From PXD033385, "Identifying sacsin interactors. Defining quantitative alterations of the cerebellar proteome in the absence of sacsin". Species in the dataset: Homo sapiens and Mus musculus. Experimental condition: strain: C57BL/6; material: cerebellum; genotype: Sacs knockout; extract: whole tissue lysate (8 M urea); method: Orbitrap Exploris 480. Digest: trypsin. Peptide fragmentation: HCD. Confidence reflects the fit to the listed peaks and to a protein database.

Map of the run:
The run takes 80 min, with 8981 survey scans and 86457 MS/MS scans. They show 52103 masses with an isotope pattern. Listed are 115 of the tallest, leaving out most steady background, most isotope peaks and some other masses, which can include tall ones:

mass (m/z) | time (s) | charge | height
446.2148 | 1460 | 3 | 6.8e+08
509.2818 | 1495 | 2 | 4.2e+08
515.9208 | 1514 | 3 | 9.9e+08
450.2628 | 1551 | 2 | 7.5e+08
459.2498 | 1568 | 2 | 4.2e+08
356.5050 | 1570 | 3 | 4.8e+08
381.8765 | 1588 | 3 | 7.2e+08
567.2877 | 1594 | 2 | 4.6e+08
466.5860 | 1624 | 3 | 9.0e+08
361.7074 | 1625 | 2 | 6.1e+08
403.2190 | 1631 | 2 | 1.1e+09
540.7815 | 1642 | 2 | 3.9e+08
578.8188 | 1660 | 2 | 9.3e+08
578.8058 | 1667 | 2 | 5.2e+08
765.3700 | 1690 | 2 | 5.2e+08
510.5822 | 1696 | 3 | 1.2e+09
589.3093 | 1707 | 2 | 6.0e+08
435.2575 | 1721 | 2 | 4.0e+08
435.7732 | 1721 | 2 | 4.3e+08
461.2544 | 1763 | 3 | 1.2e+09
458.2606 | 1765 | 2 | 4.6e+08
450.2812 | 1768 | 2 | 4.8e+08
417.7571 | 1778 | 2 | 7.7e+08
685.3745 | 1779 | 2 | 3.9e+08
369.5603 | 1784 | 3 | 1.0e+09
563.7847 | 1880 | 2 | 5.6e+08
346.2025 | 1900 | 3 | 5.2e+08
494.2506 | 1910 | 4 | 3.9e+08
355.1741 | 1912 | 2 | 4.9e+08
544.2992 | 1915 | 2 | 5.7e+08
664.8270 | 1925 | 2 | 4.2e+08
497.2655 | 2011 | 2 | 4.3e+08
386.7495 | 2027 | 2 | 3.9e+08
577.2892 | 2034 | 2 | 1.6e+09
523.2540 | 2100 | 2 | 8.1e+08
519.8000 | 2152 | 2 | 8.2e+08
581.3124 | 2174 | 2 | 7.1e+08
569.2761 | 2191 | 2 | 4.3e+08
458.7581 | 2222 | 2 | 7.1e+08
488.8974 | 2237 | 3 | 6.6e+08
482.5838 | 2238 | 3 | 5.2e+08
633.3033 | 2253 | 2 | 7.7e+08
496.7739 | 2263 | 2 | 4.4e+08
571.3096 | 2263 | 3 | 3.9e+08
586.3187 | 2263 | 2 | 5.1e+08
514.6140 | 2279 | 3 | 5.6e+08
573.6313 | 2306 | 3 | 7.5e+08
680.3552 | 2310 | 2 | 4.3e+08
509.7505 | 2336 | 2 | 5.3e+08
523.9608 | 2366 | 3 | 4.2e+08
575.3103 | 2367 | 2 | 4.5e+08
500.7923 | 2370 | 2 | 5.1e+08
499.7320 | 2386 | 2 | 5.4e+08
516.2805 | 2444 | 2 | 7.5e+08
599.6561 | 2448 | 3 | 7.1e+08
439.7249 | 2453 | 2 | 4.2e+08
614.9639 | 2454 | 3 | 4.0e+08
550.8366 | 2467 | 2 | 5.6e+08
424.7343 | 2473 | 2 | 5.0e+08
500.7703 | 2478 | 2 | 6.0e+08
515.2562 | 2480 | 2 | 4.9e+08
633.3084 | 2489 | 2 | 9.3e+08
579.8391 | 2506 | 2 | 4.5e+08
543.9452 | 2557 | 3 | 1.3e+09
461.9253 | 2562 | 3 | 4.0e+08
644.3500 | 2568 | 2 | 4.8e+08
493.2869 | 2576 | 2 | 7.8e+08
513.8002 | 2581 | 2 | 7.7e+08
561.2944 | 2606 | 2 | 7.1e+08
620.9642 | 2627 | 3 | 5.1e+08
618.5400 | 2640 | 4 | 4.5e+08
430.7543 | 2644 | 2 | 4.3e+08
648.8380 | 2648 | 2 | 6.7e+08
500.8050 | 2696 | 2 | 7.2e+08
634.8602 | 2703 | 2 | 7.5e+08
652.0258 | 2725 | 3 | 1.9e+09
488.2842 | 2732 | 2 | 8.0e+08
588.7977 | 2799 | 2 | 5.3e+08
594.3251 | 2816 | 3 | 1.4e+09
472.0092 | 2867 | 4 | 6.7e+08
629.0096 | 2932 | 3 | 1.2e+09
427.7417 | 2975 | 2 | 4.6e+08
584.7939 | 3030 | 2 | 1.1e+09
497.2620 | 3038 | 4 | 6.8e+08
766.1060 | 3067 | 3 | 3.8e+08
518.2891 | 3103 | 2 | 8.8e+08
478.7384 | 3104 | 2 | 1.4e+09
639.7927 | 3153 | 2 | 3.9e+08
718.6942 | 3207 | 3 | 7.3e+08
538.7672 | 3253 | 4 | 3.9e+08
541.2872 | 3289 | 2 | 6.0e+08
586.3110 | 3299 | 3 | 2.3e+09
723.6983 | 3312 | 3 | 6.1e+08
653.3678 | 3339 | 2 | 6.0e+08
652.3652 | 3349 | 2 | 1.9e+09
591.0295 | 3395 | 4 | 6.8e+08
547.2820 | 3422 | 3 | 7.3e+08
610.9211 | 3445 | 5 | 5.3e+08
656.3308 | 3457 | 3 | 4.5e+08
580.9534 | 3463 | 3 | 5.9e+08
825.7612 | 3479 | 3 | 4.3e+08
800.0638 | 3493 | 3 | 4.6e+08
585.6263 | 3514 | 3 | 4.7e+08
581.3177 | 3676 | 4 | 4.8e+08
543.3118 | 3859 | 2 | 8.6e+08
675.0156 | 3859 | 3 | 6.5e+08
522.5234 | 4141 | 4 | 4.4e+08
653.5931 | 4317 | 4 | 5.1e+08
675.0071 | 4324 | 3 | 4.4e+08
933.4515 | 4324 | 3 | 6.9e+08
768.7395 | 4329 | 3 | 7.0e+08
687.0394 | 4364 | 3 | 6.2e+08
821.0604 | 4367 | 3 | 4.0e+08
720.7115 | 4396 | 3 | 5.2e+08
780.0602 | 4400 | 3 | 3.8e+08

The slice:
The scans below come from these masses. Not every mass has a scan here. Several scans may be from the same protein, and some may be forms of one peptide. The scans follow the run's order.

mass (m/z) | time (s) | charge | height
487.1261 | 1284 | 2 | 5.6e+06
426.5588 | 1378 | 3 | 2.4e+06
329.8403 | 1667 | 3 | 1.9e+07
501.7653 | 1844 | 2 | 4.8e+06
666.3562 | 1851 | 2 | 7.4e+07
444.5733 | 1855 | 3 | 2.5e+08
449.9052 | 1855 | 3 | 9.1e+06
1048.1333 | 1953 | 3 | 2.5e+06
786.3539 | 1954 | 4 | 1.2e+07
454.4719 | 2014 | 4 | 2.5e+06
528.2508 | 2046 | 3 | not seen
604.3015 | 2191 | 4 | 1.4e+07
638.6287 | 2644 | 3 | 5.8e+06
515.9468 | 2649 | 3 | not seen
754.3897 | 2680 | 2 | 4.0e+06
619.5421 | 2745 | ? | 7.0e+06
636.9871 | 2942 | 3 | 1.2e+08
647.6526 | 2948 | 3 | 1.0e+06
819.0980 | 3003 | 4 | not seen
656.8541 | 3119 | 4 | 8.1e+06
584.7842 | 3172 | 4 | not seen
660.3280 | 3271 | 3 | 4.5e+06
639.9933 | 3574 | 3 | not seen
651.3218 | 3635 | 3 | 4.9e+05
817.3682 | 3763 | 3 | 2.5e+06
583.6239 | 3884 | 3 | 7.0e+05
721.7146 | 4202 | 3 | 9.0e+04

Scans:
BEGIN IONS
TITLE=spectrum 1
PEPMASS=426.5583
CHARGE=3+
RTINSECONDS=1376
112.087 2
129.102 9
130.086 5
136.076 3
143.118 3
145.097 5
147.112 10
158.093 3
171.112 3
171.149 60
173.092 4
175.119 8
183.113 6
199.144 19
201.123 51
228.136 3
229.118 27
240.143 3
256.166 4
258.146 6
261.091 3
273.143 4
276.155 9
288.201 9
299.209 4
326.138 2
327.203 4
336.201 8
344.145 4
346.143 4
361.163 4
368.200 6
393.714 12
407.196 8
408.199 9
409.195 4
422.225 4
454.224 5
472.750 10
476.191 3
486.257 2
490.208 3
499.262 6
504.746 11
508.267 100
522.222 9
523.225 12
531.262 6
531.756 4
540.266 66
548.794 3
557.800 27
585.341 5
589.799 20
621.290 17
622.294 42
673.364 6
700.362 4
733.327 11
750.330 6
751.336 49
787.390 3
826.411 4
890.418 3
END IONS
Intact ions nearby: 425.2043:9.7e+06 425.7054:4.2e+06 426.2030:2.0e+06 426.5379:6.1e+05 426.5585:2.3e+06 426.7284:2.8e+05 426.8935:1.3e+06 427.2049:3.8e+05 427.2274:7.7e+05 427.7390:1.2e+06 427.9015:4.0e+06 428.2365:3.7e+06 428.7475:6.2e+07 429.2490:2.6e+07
Best candidate: VVATGDRTVM(+15.99)GR
Probability: 0.99
Could also be: -
Marked peaks: 112.09 (R-NH3 immonium), 158.09 (y1-NH3), 171.15 (a2), 175.12 (y1), 199.14 (b2), 336.20 (y6-CH4SO^2), 361.16 (y3-H2O), 368.20 (y6^2), 422.23 (y8-CH4SO^2), 454.22 (y8^2), 472.75 (y9-CH4SO^2), 504.75 (y9^2), 508.27 (y10-CH4SO^2), 531.26 (y10-H2O^2), 531.76 (y10-NH3^2), 540.27 (y10^2), 557.80 (y11-CH4SO^2), 589.80 (y11^2), 890.42 (y8-NH3)

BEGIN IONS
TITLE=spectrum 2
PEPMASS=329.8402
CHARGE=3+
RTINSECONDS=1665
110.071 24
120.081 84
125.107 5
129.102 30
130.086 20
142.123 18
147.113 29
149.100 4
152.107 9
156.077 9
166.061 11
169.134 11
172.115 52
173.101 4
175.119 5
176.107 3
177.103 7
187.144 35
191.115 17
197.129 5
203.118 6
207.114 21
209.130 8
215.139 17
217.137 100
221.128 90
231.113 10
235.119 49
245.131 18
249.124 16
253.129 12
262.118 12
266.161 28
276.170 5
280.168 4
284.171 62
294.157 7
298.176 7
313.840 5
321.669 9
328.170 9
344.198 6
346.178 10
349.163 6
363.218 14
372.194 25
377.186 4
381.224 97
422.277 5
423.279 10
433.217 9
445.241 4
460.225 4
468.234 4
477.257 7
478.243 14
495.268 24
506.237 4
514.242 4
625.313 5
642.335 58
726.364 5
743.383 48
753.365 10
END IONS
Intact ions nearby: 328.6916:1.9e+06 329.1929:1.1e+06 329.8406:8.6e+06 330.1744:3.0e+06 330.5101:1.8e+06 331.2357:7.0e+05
Best candidate: MLTFNPHK
Probability: 0.99
Could also be: -
Marked peaks: 110.07 (H immonium), 120.08 (F immonium), 129.10 (y1-H2O), 130.09 (y1-NH3), 147.11 (y1), 187.14 (int. LT-CO), 191.12 (y3^2), 197.13 (int. LT-H2O), 215.14 (int. LT), 217.14 (a2), 221.13 (int. TF-CO), 231.11 (int. TF-H2O), 235.12 (int. PH), 245.13 (b2), 249.12 (int. TF), 262.12 (int. FN), 266.16 (y2-H2O), 284.17 (y2), 321.67 (y5^2), 328.17 (b3-H2O), 346.18 (b3), 349.16 (int. NPH), 372.19 (y6^2), 381.22 (y3), 477.26 (y4-H2O), 478.24 (y4-NH3), 495.27 (y4), 625.31 (y5-NH3), 642.34 (y5), 743.38 (y6)

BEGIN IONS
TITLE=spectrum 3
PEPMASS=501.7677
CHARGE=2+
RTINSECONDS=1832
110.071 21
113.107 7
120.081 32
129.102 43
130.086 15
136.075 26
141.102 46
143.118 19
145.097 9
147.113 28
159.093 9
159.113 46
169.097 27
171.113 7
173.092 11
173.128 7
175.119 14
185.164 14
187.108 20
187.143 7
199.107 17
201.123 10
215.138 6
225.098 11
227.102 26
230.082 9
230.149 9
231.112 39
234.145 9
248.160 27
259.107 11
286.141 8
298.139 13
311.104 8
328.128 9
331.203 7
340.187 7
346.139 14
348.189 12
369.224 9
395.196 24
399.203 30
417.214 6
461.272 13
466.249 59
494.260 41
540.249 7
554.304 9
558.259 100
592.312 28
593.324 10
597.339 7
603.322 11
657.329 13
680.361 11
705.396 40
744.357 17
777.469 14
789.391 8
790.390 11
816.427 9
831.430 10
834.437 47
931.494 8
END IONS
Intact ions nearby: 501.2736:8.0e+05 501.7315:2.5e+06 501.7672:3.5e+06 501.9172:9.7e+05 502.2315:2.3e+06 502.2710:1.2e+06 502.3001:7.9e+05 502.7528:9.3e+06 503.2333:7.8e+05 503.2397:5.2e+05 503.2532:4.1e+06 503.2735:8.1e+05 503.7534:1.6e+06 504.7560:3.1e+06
Best candidate: APEIMLNSK
Probability: 0.99
Could also be: -
Marked peaks: 129.10 (y1-H2O), 130.09 (y1-NH3), 141.10 (a2), 147.11 (y1), 169.10 (b2), 234.15 (y2), 298.14 (b3), 340.19 (int. PEI), 348.19 (y3), 461.27 (y4), 466.25 (y8^2), 592.31 (y5), 705.40 (y6), 816.43 (y7-H2O), 834.44 (y7), 931.49 (y8)

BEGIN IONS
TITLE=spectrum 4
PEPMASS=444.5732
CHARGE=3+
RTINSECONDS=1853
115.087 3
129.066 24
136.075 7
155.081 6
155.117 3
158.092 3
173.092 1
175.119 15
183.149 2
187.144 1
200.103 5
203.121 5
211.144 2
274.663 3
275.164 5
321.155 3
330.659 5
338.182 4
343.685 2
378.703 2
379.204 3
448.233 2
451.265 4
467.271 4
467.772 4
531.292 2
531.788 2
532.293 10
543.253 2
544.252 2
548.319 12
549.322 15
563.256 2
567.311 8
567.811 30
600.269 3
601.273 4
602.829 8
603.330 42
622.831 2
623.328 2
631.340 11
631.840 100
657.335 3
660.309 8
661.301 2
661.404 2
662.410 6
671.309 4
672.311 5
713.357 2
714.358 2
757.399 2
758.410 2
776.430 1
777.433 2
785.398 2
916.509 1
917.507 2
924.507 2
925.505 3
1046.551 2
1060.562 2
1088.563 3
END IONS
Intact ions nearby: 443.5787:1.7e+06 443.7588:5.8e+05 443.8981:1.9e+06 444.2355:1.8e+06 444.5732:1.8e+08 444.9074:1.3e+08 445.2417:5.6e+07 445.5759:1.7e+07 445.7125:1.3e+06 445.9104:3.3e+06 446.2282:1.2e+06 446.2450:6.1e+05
Best candidate: AGAAERDLPLYR
Probability: 0.99
Could also be: -
Marked peaks: 129.07 (b2), 136.08 (Y immonium), 158.09 (y1-NH3), 175.12 (y1), 200.10 (b3), 274.66 (y4^2), 321.16 (y2-NH3), 338.18 (y2), 451.27 (y3), 531.29 (y8^2), 548.32 (y4), 661.40 (y5), 671.31 (b7), 776.43 (y6)

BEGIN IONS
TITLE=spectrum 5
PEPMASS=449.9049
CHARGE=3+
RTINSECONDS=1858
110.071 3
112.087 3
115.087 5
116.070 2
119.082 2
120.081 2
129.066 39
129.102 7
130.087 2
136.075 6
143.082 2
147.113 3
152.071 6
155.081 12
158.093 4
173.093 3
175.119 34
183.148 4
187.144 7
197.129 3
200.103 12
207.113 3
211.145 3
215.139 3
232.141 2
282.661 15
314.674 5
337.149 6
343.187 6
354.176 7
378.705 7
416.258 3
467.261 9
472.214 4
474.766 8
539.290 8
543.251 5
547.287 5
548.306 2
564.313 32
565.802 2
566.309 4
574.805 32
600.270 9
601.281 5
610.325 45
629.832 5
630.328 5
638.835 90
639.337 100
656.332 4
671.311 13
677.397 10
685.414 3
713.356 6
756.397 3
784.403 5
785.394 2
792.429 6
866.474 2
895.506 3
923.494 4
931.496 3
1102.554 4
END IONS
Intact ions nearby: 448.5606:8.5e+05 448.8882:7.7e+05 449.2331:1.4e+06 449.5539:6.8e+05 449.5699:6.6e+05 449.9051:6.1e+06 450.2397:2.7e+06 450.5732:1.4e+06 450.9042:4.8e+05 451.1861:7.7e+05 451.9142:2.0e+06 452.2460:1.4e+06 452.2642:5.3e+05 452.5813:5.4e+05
Best candidate: no reliable match

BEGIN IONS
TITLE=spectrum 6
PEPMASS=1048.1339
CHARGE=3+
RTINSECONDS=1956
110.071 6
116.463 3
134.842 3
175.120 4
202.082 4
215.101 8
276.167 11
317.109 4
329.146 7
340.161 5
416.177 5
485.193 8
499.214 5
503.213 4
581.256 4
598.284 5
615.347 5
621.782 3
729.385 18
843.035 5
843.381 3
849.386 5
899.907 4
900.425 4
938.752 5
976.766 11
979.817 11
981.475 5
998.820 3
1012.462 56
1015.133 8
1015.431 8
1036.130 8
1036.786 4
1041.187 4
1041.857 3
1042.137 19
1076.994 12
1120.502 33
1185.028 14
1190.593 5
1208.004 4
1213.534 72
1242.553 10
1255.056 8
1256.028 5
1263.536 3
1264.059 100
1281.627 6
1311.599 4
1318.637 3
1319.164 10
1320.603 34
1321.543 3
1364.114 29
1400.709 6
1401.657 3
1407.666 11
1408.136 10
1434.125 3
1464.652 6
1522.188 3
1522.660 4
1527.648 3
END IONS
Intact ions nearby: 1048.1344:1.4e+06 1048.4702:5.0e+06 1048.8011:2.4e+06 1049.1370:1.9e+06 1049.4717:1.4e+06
Best candidate: VDNSSLTGESEPQTRSPDC(+57.02)THDNPLETR
Probability: 0.99
Could also be: -
Marked peaks: 110.07 (H immonium), 175.12 (y1), 202.08 (int. NS), 215.10 (b2), 276.17 (y2), 317.11 (int. DNS), 329.15 (b3), 416.18 (b4), 485.19 (b5-H2O), 503.21 (b5), 598.28 (b6-H2O), 615.35 (y5), 621.78 (y10^2), 729.39 (y6), 849.39 (y14^2), 899.91 (y15^2), 938.75 (y25^3), 976.77 (y26^3), 981.48 (y8), 1012.46 (y17^2), 1042.14 (p-H2O^3), 1076.99 (y18^2), 1120.50 (y19^2), 1185.03 (y20^2), 1213.53 (y21^2), 1242.55 (y10), 1255.06 (y22-H2O^2), 1256.03 (b23-NH3^2), 1264.06 (y22^2), 1311.60 (y23-H2O^2), 1320.60 (y23^2), 1364.11 (y24^2), 1434.13 (b26^2), 1464.65 (y26^2)

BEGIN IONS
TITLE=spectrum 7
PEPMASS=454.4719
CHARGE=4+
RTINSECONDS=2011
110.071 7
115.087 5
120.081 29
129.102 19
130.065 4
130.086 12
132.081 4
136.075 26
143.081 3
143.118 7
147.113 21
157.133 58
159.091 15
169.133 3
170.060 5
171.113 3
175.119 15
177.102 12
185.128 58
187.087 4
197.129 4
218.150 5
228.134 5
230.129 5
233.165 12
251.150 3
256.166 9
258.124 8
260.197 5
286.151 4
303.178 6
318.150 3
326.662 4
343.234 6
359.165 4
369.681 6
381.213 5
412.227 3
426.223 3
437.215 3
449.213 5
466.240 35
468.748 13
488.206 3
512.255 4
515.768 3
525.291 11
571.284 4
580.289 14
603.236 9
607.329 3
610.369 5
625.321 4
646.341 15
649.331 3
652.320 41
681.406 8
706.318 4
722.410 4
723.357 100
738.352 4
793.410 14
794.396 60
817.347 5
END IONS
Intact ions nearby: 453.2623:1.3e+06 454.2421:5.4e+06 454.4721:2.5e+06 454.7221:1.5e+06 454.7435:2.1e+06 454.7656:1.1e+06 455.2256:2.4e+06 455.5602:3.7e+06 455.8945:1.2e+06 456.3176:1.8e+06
Best candidate: RSDEDYLYREELAR
Probability: 0.90
Could also be: -
Marked peaks: 136.08 (Y immonium), 175.12 (y1), 359.17 (b3), 468.75 (y7^2), 488.21 (b4), 525.29 (y8^2), 603.24 (b5)
Looks chimeric with: LAAWYQR (2+), giving 185.13 (b2), 256.17 (b3), 303.18 (y2), 466.24 (y3), 652.32 (y4), 723.36 (y5), 794.40 (y6)

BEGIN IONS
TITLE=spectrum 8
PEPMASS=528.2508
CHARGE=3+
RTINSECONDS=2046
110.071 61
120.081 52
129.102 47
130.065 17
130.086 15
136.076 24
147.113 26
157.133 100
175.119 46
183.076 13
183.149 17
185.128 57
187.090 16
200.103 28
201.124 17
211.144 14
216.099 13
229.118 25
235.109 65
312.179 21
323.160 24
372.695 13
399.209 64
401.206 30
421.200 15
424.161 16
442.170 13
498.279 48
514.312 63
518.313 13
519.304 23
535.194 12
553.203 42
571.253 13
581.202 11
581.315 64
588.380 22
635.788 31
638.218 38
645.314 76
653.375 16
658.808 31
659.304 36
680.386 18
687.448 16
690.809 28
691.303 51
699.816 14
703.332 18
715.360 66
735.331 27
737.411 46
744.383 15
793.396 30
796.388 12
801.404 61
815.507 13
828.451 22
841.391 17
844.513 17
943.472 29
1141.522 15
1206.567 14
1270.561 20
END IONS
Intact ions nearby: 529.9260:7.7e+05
Best candidate: LAQEN(-17.03)GWGVM(+15.99)VSHR
Probability: 0.70
Could also be: -
Marked peaks: 110.07 (H immonium), 157.13 (a2), 175.12 (y1), 185.13 (b2), 200.10 (int. AQ), 312.18 (y2), 323.16 (y5^2), 372.70 (y6^2), 399.21 (y3), 401.21 (y7^2), 498.28 (y4), 581.32 (y5-CH4SO), 635.79 (y11^2), 645.31 (y5), 680.39 (y6-CH4SO), 690.81 (y12-H2O^2), 691.30 (y12-NH3^2), 699.82 (y12^2), 703.33 (y13-CH4SO^2), 735.33 (y13^2), 744.38 (y6), 801.40 (y7), 1141.52 (y10), 1206.57 (y11-CH4SO), 1270.56 (y11)

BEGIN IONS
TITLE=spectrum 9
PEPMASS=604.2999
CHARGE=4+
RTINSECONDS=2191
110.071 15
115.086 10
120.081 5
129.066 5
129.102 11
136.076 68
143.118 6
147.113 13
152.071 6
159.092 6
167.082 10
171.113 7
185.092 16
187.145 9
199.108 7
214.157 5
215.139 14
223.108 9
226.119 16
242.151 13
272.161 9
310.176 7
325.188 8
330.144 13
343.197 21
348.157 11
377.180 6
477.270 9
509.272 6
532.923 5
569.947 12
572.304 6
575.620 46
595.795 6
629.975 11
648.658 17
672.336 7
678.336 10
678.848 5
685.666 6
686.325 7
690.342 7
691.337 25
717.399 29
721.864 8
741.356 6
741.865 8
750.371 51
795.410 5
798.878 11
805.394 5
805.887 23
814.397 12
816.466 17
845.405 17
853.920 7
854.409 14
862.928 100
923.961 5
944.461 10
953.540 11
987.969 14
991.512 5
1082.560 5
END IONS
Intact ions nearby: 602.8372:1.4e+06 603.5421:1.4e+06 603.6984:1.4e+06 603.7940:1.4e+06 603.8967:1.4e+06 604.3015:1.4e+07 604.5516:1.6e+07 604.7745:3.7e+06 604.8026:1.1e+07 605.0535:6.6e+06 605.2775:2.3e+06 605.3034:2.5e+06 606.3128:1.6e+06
Best candidate: AGITPSYPQGSSWEHVSNNVRK
Probability: 0.99
Could also be: -
Marked peaks: 110.07 (H immonium), 129.07 (b2), 129.10 (y1-H2O), 136.08 (Y immonium), 143.12 (int. GI-CO), 147.11 (y1), 159.09 (W immonium), 167.08 (int. PS-H2O), 171.11 (int. GI), 185.09 (int. PS), 187.15 (int. IT-CO), 199.11 (int. TP), 214.16 (a3), 215.14 (int. IT), 226.12 (int. PQ), 242.15 (b3), 272.16 (int. GIT), 325.19 (b4-H2O), 330.14 (int. PSY-H2O), 343.20 (b4), 348.16 (int. PSY), 477.27 (y8^2), 509.27 (b6-H2O), 575.62 (y15^3), 629.98 (y16^3), 672.34 (b7-H2O), 678.34 (y11^2), 690.34 (b7), 691.34 (y18^3), 717.40 (y6), 721.86 (y12^2), 741.36 (y13-H2O^2), 741.87 (y13-NH3^2), 750.37 (y13^2), 805.39 (y14-H2O^2), 805.89 (y14-NH3^2), 814.40 (y14^2), 816.47 (y7), 853.92 (y15-H2O^2), 854.41 (y15-NH3^2), 862.93 (y15^2), 944.46 (y16^2), 953.54 (y8), 987.97 (y17^2), 1082.56 (y9)

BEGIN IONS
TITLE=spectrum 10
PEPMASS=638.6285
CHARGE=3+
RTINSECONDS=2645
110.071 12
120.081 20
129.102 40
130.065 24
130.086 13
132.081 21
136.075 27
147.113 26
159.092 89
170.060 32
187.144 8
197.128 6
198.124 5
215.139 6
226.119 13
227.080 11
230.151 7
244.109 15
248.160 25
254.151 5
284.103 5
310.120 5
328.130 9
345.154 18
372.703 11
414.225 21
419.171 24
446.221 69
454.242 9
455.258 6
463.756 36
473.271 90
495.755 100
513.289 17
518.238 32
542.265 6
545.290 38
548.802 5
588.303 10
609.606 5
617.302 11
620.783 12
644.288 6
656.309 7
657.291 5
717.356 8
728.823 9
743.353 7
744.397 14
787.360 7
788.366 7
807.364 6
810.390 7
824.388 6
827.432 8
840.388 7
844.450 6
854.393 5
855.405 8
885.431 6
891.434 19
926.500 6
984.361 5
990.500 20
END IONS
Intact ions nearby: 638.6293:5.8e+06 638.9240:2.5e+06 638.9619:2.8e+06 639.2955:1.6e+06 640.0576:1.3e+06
Best candidate: WGTLTDC(+47.98)VVM(+15.99)RDPQTK
Probability: 0.90
Could also be: -
Marked peaks: 129.10 (y1-H2O), 130.09 (y1-NH3), 147.11 (y1), 159.09 (W immonium), 187.14 (int. TL-CO), 197.13 (int. TL-H2O), 198.12 (int. PQ-CO), 215.14 (int. TL), 226.12 (int. PQ), 230.15 (y2-H2O), 244.11 (b2), 248.16 (y2), 345.15 (b3), 372.70 (y6^2), 414.23 (y7-CH4SO^2), 419.17 (int. M(+15.99)RD), 446.22 (y7^2), 455.26 (y4-H2O), 463.76 (y8-CH4SO^2), 473.27 (y4), 495.76 (y8^2), 513.29 (y9-CH4SO^2), 518.24 (int. VM(+15.99)RD), 545.29 (y9^2), 588.30 (y5), 620.78 (y10^2), 656.31 (b6-H2O), 728.82 (y12^2), 744.40 (y6), 827.43 (y7-CH4SO), 891.43 (y7), 926.50 (y8-CH4SO), 990.50 (y8)

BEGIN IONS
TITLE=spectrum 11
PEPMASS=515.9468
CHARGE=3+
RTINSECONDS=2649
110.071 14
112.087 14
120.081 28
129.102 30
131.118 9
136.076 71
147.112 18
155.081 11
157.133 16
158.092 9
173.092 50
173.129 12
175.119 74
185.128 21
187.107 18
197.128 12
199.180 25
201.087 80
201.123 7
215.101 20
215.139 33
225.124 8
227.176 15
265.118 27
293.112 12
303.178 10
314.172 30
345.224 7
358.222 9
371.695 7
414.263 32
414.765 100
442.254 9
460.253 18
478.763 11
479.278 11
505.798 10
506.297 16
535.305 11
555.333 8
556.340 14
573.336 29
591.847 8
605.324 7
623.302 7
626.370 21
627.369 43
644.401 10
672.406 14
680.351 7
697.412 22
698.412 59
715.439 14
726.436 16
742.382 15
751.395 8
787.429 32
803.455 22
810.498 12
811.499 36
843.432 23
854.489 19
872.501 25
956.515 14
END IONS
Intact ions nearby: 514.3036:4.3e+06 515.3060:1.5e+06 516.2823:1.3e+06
Best candidate: YEALLLTHETSIR
Probability: 0.99
Could also be: -
Marked peaks: 110.07 (H immonium), 112.09 (R-NH3 immonium), 136.08 (Y immonium), 158.09 (y1-NH3), 175.12 (y1), 265.12 (a2), 293.11 (b2), 314.17 (int. EAL), 371.70 (y6^2), 478.76 (y8^2), 535.31 (y9^2), 591.85 (y10^2), 605.32 (y5), 627.37 (y11^2), 742.38 (y6), 843.43 (y7), 956.52 (y8)

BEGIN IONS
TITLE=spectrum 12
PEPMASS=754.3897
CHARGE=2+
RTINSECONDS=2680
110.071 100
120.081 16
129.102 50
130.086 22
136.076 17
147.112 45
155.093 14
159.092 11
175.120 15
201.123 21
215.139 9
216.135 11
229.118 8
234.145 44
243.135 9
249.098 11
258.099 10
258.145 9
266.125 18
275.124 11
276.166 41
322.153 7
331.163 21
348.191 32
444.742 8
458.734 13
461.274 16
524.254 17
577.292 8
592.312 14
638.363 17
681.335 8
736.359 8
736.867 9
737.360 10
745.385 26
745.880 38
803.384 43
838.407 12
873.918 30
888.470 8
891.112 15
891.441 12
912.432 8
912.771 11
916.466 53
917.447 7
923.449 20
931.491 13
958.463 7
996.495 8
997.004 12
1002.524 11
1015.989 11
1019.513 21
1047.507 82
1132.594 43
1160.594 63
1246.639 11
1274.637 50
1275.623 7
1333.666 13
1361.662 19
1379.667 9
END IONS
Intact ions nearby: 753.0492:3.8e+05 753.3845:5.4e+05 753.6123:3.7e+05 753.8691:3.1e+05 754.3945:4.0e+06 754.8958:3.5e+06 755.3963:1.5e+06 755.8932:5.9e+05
Relative to scan 3, the neutral mass is about 505.24 Da heavier. Recurring here: that scan's y1, y2, y3, y4, y5 and y8. Moved by the same mass: that scan's b3 to 803.38 (b6 here).
Best candidate: WYRAPEIMLNSK
Probability: 0.99
Could also be: -
Marked peaks: 129.10 (y1-H2O), 130.09 (y1-NH3), 136.08 (Y immonium), 147.11 (y1), 159.09 (W immonium), 215.14 (int. EI-CO), 216.14 (y2-H2O), 234.15 (y2), 243.14 (int. EI), 322.15 (a2), 331.16 (y3-NH3), 348.19 (y3), 458.73 (b7^2), 461.27 (y4), 524.25 (b8^2), 577.29 (b4), 592.31 (y5), 681.34 (b11^2), 745.39 (p-H2O^2), 745.88 (p-NH3^2), 803.38 (b6), 888.47 (a7), 916.47 (b7), 931.49 (y8), 1002.52 (y9), 1019.51 (a8), 1047.51 (b8), 1132.59 (a9), 1160.59 (b9), 1246.64 (a10), 1274.64 (b10), 1333.67 (a11), 1361.66 (b11)

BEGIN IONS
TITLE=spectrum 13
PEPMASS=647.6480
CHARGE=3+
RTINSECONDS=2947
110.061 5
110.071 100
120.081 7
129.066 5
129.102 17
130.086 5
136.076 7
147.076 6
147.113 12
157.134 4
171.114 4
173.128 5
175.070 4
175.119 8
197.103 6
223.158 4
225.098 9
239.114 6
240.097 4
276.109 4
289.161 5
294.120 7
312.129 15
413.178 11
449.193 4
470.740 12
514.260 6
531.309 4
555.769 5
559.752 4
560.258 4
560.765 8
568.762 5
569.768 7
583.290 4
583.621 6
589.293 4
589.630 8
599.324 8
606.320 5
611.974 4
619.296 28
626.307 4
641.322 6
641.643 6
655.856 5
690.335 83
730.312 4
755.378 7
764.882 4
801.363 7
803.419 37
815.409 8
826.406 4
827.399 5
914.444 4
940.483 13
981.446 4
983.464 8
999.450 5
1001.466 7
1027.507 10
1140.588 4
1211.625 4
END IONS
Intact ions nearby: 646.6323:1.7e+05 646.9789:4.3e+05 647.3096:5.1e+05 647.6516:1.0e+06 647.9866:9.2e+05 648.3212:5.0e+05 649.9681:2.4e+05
Best candidate: SSHTW(+31.99)VALSHIAGLC(+57.02)NR
Probability: 0.90
Could also be: -
Marked peaks: 110.07 (H immonium), 129.07 (int. AG), 147.08 (a2), 171.11 (int. VA), 175.07 (b2), 175.12 (y1), 225.10 (y3^2), 239.11 (int. HT), 289.16 (y2), 294.12 (b3-H2O), 312.13 (b3), 413.18 (b4), 449.19 (y3), 470.74 (y8^2), 514.26 (y9^2), 560.77 (b10-H2O^2), 569.77 (b10^2), 589.63 (y15^3), 606.32 (y11^2), 619.30 (y5), 626.31 (b11^2), 641.64 (p-H2O^3), 655.86 (y12^2), 690.34 (y6), 730.31 (b6), 764.88 (y13^2), 801.36 (b7), 803.42 (y7), 815.41 (y14^2), 914.44 (b8), 940.48 (y8), 983.46 (b9-H2O), 1001.47 (b9), 1027.51 (y9), 1140.59 (y10), 1211.63 (y11)

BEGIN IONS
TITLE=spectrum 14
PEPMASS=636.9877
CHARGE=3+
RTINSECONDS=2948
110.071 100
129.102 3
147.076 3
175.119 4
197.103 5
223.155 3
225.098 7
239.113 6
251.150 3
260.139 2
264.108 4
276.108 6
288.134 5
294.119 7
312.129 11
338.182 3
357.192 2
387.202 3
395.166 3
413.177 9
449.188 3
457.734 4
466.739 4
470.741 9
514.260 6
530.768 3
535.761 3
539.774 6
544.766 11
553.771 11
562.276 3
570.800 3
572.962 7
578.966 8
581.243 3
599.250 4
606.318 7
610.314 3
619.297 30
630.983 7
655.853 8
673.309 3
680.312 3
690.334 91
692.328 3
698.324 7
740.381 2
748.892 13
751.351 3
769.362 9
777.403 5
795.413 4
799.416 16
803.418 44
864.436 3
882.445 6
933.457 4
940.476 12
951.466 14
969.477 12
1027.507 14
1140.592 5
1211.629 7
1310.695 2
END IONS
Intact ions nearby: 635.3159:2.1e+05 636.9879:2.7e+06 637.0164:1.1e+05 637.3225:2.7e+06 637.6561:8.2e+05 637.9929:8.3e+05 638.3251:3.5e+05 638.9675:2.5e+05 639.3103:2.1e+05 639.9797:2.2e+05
Against scan 13, the neutral mass is about 31.98 Da lighter. Shared peaks include that scan's y8, y8^2, y9, y9^2, y10, y11, y11^2 and y12^2. Moved by the same mass, divided by the ion's charge: scan 13's b6 to 698.32, b8 to 882.45, b9 to 969.48, b10^2 to 553.77, b11^2 to 610.31.
Best candidate: SSHTWVALSHIAGLC(+57.02)NR
Probability: 0.99
Could also be: -
Marked peaks: 110.07 (H immonium), 147.08 (a2), 175.12 (y1), 223.16 (int. HI-CO), 225.10 (y3^2), 239.11 (int. HT), 251.15 (int. HI), 260.14 (int. TW-CO), 288.13 (int. TW), 294.12 (b3-H2O), 312.13 (b3), 338.18 (int. LSH), 357.19 (int. WVA), 387.20 (int. TWV), 395.17 (b4-H2O), 413.18 (b4), 449.19 (y3), 470.74 (y8^2), 514.26 (y9^2), 544.77 (b10-H2O^2), 553.77 (b10^2), 562.28 (y4), 570.80 (y10^2), 578.97 (y15^3), 581.24 (b5-H2O), 599.25 (b5), 606.32 (y11^2), 610.31 (b11^2), 619.30 (y5), 630.98 (p-H2O^3), 655.85 (y12^2), 673.31 (y6-NH3), 680.31 (b6-H2O), 690.33 (y6), 698.32 (b6), 740.38 (y13-NH3^2), 748.89 (y13^2), 751.35 (b7-H2O), 769.36 (b7), 799.42 (y14^2), 803.42 (y7), 864.44 (b8-H2O), 882.45 (b8), 940.48 (y8), 951.47 (b9-H2O), 969.48 (b9), 1027.51 (y9), 1140.59 (y10), 1211.63 (y11), 1310.70 (y12)

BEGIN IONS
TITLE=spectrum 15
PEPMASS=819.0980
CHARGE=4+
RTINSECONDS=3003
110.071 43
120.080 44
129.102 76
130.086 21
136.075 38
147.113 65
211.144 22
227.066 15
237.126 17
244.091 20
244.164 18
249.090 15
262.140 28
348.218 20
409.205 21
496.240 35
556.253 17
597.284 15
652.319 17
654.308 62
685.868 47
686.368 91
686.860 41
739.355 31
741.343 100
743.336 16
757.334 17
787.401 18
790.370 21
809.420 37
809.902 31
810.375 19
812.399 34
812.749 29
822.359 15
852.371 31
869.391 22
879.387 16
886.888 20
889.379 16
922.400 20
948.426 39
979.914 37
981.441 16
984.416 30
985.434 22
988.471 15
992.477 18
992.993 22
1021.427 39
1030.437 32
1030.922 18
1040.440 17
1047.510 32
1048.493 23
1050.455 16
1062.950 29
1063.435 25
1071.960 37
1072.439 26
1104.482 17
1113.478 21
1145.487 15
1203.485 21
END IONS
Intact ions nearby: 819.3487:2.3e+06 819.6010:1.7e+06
Best candidate: M(+15.99)TVAHM(+15.99)WFDNQIHEADTTEDQSGTSFDK
Probability: 0.99
Could also be: -
Marked peaks: 110.07 (H immonium), 120.08 (F immonium), 129.10 (y1-H2O), 130.09 (y1-NH3), 147.11 (y1), 244.09 (int. DQ), 249.09 (b2), 262.14 (y2), 409.21 (y3), 496.24 (y4), 556.25 (b5), 597.28 (y5), 654.31 (y6), 741.34 (y7), 822.36 (b13^2), 852.37 (y8-NH3), 869.39 (y8), 886.89 (b14^2), 889.38 (b7), 922.40 (b15^2), 979.91 (b16^2), 984.42 (y9), 1021.43 (b17-H2O^2), 1030.44 (b17^2), 1071.96 (b18-H2O^2), 1072.44 (b18-NH3^2), 1113.48 (y10), 1145.49 (b19^2)

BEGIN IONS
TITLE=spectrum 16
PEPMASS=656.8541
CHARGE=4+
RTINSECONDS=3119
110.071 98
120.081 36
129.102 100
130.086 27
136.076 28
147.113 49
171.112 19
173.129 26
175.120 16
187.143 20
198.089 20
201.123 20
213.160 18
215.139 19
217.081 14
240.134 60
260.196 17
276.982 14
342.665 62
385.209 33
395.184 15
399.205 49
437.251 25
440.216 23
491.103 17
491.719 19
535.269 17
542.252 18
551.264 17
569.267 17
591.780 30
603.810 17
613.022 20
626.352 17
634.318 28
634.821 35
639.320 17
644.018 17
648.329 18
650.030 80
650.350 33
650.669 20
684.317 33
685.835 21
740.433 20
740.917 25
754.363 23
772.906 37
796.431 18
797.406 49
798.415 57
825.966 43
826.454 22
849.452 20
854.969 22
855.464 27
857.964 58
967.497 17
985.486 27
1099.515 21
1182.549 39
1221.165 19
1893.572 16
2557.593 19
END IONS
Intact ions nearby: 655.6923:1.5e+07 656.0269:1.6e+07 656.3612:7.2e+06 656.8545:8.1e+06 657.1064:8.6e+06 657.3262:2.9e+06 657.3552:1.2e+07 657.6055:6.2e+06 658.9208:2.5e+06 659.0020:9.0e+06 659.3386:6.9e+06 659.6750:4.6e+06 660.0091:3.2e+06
Best candidate: FRHENIIGINDIIRAPTIEQM(+15.99)K
Probability: 0.90
Could also be: -
Marked peaks: 110.07 (H immonium), 120.08 (F immonium), 129.10 (y1-H2O), 130.09 (y1-NH3), 147.11 (y1), 342.67 (b5^2), 399.21 (b6^2), 684.32 (b5), 772.91 (y13^2), 797.41 (b6), 825.97 (y15-CH4SO^2), 826.45 (y21^3), 849.45 (y15-NH3^2), 857.96 (y15^2), 967.50 (b8)

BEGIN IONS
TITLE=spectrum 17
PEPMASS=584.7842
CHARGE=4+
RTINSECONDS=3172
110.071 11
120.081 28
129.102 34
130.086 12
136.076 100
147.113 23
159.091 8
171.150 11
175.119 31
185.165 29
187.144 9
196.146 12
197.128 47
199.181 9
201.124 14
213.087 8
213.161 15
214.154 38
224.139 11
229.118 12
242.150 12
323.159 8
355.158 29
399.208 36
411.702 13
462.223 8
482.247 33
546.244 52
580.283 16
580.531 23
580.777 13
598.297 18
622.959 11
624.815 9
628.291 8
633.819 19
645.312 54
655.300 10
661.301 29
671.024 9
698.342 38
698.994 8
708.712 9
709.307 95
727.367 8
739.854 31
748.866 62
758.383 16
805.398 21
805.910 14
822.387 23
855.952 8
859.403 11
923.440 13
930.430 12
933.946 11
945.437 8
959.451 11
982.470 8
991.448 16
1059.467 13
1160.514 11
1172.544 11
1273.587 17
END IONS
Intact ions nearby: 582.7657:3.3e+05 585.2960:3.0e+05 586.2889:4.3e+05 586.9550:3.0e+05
Best candidate: QLLDDEERITAETLYM(+15.99)SHR
Probability: 0.99
Could also be: -
Marked peaks: 110.07 (H immonium), 136.08 (Y immonium), 175.12 (y1), 201.12 (int. LD-CO), 214.15 (a2), 224.14 (b2-H2O), 229.12 (int. LD), 242.15 (b2), 323.16 (y5-CH4SO^2), 355.16 (y5^2), 399.21 (y3), 411.70 (y6^2), 462.22 (y7^2), 482.25 (y4-CH4SO), 546.24 (y4), 580.28 (p-H2O^4), 580.53 (p-NH3^4), 580.78 (p-NH3^4 isotope), 598.30 (b10-H2O^2), 622.96 (y15^3), 633.82 (b11-H2O^2), 645.31 (y5-CH4SO), 661.30 (y16^3), 698.34 (b12-H2O^2), 698.99 (y17^3), 709.31 (y5), 748.87 (b13-H2O^2), 805.40 (b14-H2O^2), 822.39 (y6), 923.44 (y7), 959.45 (y16-CH4SO^2), 991.45 (y16^2)

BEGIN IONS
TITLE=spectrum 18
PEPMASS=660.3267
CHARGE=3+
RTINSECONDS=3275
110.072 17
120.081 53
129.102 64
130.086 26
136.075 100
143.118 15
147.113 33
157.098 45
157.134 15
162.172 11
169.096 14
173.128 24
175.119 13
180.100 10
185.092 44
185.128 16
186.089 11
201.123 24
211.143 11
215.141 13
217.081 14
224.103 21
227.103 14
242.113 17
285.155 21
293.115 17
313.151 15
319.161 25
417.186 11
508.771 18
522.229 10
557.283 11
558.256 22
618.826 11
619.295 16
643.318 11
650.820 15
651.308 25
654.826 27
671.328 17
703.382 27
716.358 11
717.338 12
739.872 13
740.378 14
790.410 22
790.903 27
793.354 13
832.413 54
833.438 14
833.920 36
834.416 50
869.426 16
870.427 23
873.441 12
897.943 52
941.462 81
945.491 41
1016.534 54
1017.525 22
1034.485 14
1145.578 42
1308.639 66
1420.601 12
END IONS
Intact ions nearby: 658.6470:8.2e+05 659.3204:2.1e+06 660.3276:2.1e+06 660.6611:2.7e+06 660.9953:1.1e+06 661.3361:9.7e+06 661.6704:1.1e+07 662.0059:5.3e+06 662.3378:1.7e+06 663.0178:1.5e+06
Best candidate: PSGASTGIYEALELRDGDK
Probability: 0.99
Could also be: -
Marked peaks: 129.10 (y1-H2O), 130.09 (y1-NH3), 136.08 (Y immonium), 147.11 (y1), 157.10 (a2), 157.13 (int. AL-CO), 185.09 (b2), 185.13 (int. AL), 224.10 (b3-H2O), 242.11 (b3), 285.16 (a4), 293.12 (int. YE), 313.15 (b4), 319.16 (y3), 508.77 (y9^2), 558.26 (b7), 654.83 (y11^2), 671.33 (b8), 703.38 (y6), 739.87 (y13^2), 740.38 (y13^2 isotope), 790.41 (y14^2), 832.41 (y7), 833.92 (y15^2), 834.42 (y15^2 isotope), 869.43 (y16^2), 897.94 (y17^2), 941.46 (y18^2), 945.49 (y8), 1016.53 (y9), 1034.49 (b11), 1145.58 (y10), 1308.64 (y11)

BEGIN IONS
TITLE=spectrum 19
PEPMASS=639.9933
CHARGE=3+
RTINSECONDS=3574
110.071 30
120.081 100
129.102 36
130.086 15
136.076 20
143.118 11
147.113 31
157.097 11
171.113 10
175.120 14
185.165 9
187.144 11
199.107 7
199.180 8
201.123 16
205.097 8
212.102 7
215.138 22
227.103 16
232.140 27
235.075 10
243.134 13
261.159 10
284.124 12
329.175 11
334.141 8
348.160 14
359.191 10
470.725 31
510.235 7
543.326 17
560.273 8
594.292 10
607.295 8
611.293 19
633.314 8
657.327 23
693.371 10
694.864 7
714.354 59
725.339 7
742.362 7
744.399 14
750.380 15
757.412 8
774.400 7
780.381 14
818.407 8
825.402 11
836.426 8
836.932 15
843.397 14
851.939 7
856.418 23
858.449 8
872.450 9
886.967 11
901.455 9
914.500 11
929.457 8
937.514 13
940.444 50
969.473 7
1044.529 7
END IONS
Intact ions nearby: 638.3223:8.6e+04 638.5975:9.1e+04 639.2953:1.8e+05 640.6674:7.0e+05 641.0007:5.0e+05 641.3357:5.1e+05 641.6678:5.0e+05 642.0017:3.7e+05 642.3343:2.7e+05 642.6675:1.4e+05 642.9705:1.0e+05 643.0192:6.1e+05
Best candidate: M(+15.99)SIFVVGINPEGPAAADGR as its M+1 isotope
Probability: 0.98
Could also be: -
Marked peaks: 120.08 (F immonium), 175.12 (y1), 232.14 (y2), 235.08 (b2), 284.12 (int. PEG), 329.18 (y7^2), 348.16 (b3), 470.73 (y10^2), 560.27 (y6), 594.29 (b5), 657.33 (y7), 693.37 (b6), 714.35 (y8), 750.38 (b7), 843.40 (y9), 940.44 (y10)

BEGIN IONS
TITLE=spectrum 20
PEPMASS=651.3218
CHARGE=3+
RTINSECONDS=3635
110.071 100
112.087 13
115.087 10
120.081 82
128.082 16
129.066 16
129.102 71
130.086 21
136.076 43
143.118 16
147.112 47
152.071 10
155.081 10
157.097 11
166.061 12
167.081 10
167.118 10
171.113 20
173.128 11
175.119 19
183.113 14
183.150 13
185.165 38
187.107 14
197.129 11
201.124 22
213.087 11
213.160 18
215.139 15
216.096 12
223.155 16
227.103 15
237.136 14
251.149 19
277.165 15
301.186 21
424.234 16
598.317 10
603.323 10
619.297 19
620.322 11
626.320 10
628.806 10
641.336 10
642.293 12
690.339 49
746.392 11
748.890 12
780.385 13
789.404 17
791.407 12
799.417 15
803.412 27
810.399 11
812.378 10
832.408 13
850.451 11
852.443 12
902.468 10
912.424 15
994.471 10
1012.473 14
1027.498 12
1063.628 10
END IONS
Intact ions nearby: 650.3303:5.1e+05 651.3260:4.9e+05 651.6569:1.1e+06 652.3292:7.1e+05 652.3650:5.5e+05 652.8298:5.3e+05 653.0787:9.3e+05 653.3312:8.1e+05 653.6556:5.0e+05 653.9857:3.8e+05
Compared with scan 14, this peptide measures about 43.00 Da heavier. Shared peaks include that scan's y1, y5, y6, y7, y9, y13^2 and y14^2. Shifted by that mass: scan 14's b7 to 812.38, b9 to 1012.47.
Best candidate: (+43.01)-SSHTWVALSHIAGLC(+57.02)NR
Probability: 0.60
Could also be: -
Marked peaks: 110.07 (H immonium), 112.09 (R-NH3 immonium), 175.12 (y1), 619.30 (y5), 690.34 (y6), 748.89 (y13^2), 799.42 (y14^2), 803.41 (y7), 812.38 (b7), 832.41 (b15^2), 902.47 (y16-H2O^2), 994.47 (b9-H2O), 1012.47 (b9), 1027.50 (y9)

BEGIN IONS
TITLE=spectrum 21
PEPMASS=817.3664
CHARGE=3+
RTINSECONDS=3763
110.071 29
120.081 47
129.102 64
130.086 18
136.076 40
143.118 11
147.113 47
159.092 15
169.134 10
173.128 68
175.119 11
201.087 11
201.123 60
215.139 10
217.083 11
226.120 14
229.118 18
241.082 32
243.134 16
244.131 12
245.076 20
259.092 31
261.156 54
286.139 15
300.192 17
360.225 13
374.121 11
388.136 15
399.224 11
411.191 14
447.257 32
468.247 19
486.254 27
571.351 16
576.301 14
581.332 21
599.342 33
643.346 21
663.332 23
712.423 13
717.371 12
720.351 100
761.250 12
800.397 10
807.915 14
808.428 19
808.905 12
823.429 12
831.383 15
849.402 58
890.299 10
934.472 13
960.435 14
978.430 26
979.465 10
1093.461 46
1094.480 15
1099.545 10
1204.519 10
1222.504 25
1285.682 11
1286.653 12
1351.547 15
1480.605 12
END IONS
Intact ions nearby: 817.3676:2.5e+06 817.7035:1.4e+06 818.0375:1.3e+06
Best candidate: SIVEGIIEEEEEDEEGSESVNK
Probability: 0.99
Could also be: -
Marked peaks: 129.10 (y1-H2O), 130.09 (y1-NH3), 147.11 (y1), 173.13 (a2), 201.12 (b2), 215.14 (int. IE-CO), 217.08 (int. SE), 229.12 (int. VE), 241.08 (int. EE-H2O), 243.13 (int. IE), 244.13 (y2-NH3), 245.08 (int. ED), 259.09 (int. EE), 261.16 (y2), 286.14 (int. VEG), 300.19 (b3), 360.23 (y3), 374.12 (int. EED), 388.14 (int. EEE), 399.22 (int. IVEG), 447.26 (y4), 468.25 (b5-H2O), 486.25 (b5), 576.30 (y5), 581.33 (b6-H2O), 599.34 (b6), 663.33 (y6), 712.42 (b7), 720.35 (y7), 831.38 (y8-H2O), 849.40 (y8), 960.44 (y9-H2O), 978.43 (y9), 1093.46 (y10), 1099.55 (b10), 1222.50 (y11), 1351.55 (y12), 1480.61 (y13)

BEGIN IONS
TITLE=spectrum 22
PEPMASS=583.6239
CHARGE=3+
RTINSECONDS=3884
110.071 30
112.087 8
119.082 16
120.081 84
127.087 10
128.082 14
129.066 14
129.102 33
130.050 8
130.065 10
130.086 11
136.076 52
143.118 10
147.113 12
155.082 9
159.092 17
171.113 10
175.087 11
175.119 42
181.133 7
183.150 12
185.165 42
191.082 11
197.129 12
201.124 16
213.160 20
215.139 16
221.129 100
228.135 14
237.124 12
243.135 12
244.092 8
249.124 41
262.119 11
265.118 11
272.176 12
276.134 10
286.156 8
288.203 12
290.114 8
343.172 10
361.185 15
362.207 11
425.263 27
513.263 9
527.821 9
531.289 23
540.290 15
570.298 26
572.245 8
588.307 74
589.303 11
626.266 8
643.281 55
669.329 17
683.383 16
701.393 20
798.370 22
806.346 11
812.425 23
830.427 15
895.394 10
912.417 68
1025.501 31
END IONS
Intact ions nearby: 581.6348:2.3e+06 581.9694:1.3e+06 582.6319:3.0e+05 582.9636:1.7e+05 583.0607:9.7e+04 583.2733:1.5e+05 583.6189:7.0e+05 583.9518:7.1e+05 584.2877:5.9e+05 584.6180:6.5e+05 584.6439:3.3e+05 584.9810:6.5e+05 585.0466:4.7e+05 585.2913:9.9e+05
Best candidate: (-18.01)-EAFQNAYLELGGLGER
Probability: 0.70
Could also be: -
Marked peaks: 112.09 (R-NH3 immonium), 120.08 (F immonium), 136.08 (Y immonium), 155.08 (a2), 175.12 (y1), 228.14 (int. LGG), 286.16 (y2-H2O), 343.17 (y3-H2O), 361.19 (y3), 531.29 (y5), 570.30 (y6-H2O), 572.25 (b5), 588.31 (y6), 626.27 (b6-NH3), 643.28 (b6), 683.38 (y7-H2O), 701.39 (y7), 806.35 (b7), 812.43 (y8-H2O), 830.43 (y8)

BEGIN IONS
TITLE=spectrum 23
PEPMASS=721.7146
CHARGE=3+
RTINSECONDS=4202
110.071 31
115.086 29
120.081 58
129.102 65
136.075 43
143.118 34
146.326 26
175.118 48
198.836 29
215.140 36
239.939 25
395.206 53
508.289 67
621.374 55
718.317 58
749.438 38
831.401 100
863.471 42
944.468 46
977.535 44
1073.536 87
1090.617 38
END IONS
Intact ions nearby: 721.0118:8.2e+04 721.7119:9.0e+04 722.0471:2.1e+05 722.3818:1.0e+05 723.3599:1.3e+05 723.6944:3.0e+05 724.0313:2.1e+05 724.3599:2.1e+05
Best candidate: M(+15.99)RIGDELLEINNQILYGR
Probability: 0.99
Could also be: -
Marked peaks: 136.08 (Y immonium), 175.12 (y1), 395.21 (y3), 508.29 (y4), 621.37 (y5), 718.32 (b6), 749.44 (y6), 831.40 (b7), 863.47 (y7), 977.54 (y8), 1073.54 (b9), 1090.62 (y9)

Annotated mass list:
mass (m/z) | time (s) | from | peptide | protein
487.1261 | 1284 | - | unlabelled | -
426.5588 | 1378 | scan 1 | VVATGDRTVM(+15.99)GR | Atp1a3
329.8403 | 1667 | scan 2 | MLTFNPHK | Mapk1 (or a close relative)
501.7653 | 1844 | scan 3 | APEIMLNSK | Mapk1 (or a close relative)
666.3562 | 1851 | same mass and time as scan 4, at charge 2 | AGAAERDLPLYR | Eno2
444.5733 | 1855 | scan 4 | AGAAERDLPLYR | Eno2
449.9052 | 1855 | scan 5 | unlabelled | -
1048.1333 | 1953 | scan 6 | VDNSSLTGESEPQTRSPDC(+57.02)THDNPLETR | Atp1a3
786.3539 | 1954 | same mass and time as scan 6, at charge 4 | VDNSSLTGESEPQTRSPDC(+57.02)THDNPLETR | Atp1a3
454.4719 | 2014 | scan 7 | RSDEDYLYREELAR | Por
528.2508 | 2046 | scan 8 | LAQEN(-17.03)GWGVM(+15.99)VSHR (uncertain) | Eno2, if the peptide is right
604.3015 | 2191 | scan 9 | AGITPSYPQGSSWEHVSNNVRK | Tecpr1
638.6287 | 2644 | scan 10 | WGTLTDC(+47.98)VVM(+15.99)RDPQTK | Hnrnpa3
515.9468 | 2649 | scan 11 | YEALLLTHETSIR | Fgg
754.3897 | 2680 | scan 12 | WYRAPEIMLNSK | Mapk1 (or a close relative)
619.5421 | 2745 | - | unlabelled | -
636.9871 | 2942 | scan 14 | SSHTWVALSHIAGLC(+57.02)NR | Atp1a3
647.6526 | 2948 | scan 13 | SSHTW(+31.99)VALSHIAGLC(+57.02)NR | Atp1a3
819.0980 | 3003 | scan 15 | M(+15.99)TVAHM(+15.99)WFDNQIHEADTTEDQSGTSFDK | Atp1a3
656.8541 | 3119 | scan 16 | FRHENIIGINDIIRAPTIEQM(+15.99)K | Mapk1
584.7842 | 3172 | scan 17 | QLLDDEERITAETLYM(+15.99)SHR | Esyt1
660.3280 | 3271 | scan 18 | PSGASTGIYEALELRDGDK | Eno2 (or a close relative)
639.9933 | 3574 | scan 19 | M(+15.99)SIFVVGINPEGPAAADGR as its M+1 isotope | Patj
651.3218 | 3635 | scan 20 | (+43.01)-SSHTWVALSHIAGLC(+57.02)NR (uncertain) | Atp1a3, if the peptide is right
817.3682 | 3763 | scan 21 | SIVEGIIEEEEEDEEGSESVNK | Ppme1
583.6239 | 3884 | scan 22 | (-18.01)-EAFQNAYLELGGLGER (uncertain) | Atp1a3 (or a close relative), if the peptide is right
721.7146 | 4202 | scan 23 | M(+15.99)RIGDELLEINNQILYGR | Patj

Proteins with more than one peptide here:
- Scans 1, 6, 13, 14 and 15: 4 peptides of Sodium/potassium-transporting ATPase subunit alpha-3 (Atp1a3, Q6PIC6). These scans cover residues 203-230, 248-259 and 376-420 of its 1013 residues. Scans 20 and 22 may belong here too.
- Scans 2, 3, 12 and 16: 4 peptides of Mitogen-activated protein kinase 1 (Mapk1, P63085). These scans cover residues 76-97, 190-201 and 291-298 of its 358 residues. 3 of the peptides could also come from a close relative.
- Scans 4 and 18: 2 peptides of Gamma-enolase (Eno2, P17183). These scans cover residues 36-54 and 121-132 of its 434 residues. 1 of the peptides could also come from a close relative. Scan 8 may belong here too.
- Scans 19 and 23: 2 peptides of InaD-like protein (Patj, Q63ZW7). These scans cover residues 1268-1304 of its 1834 residues.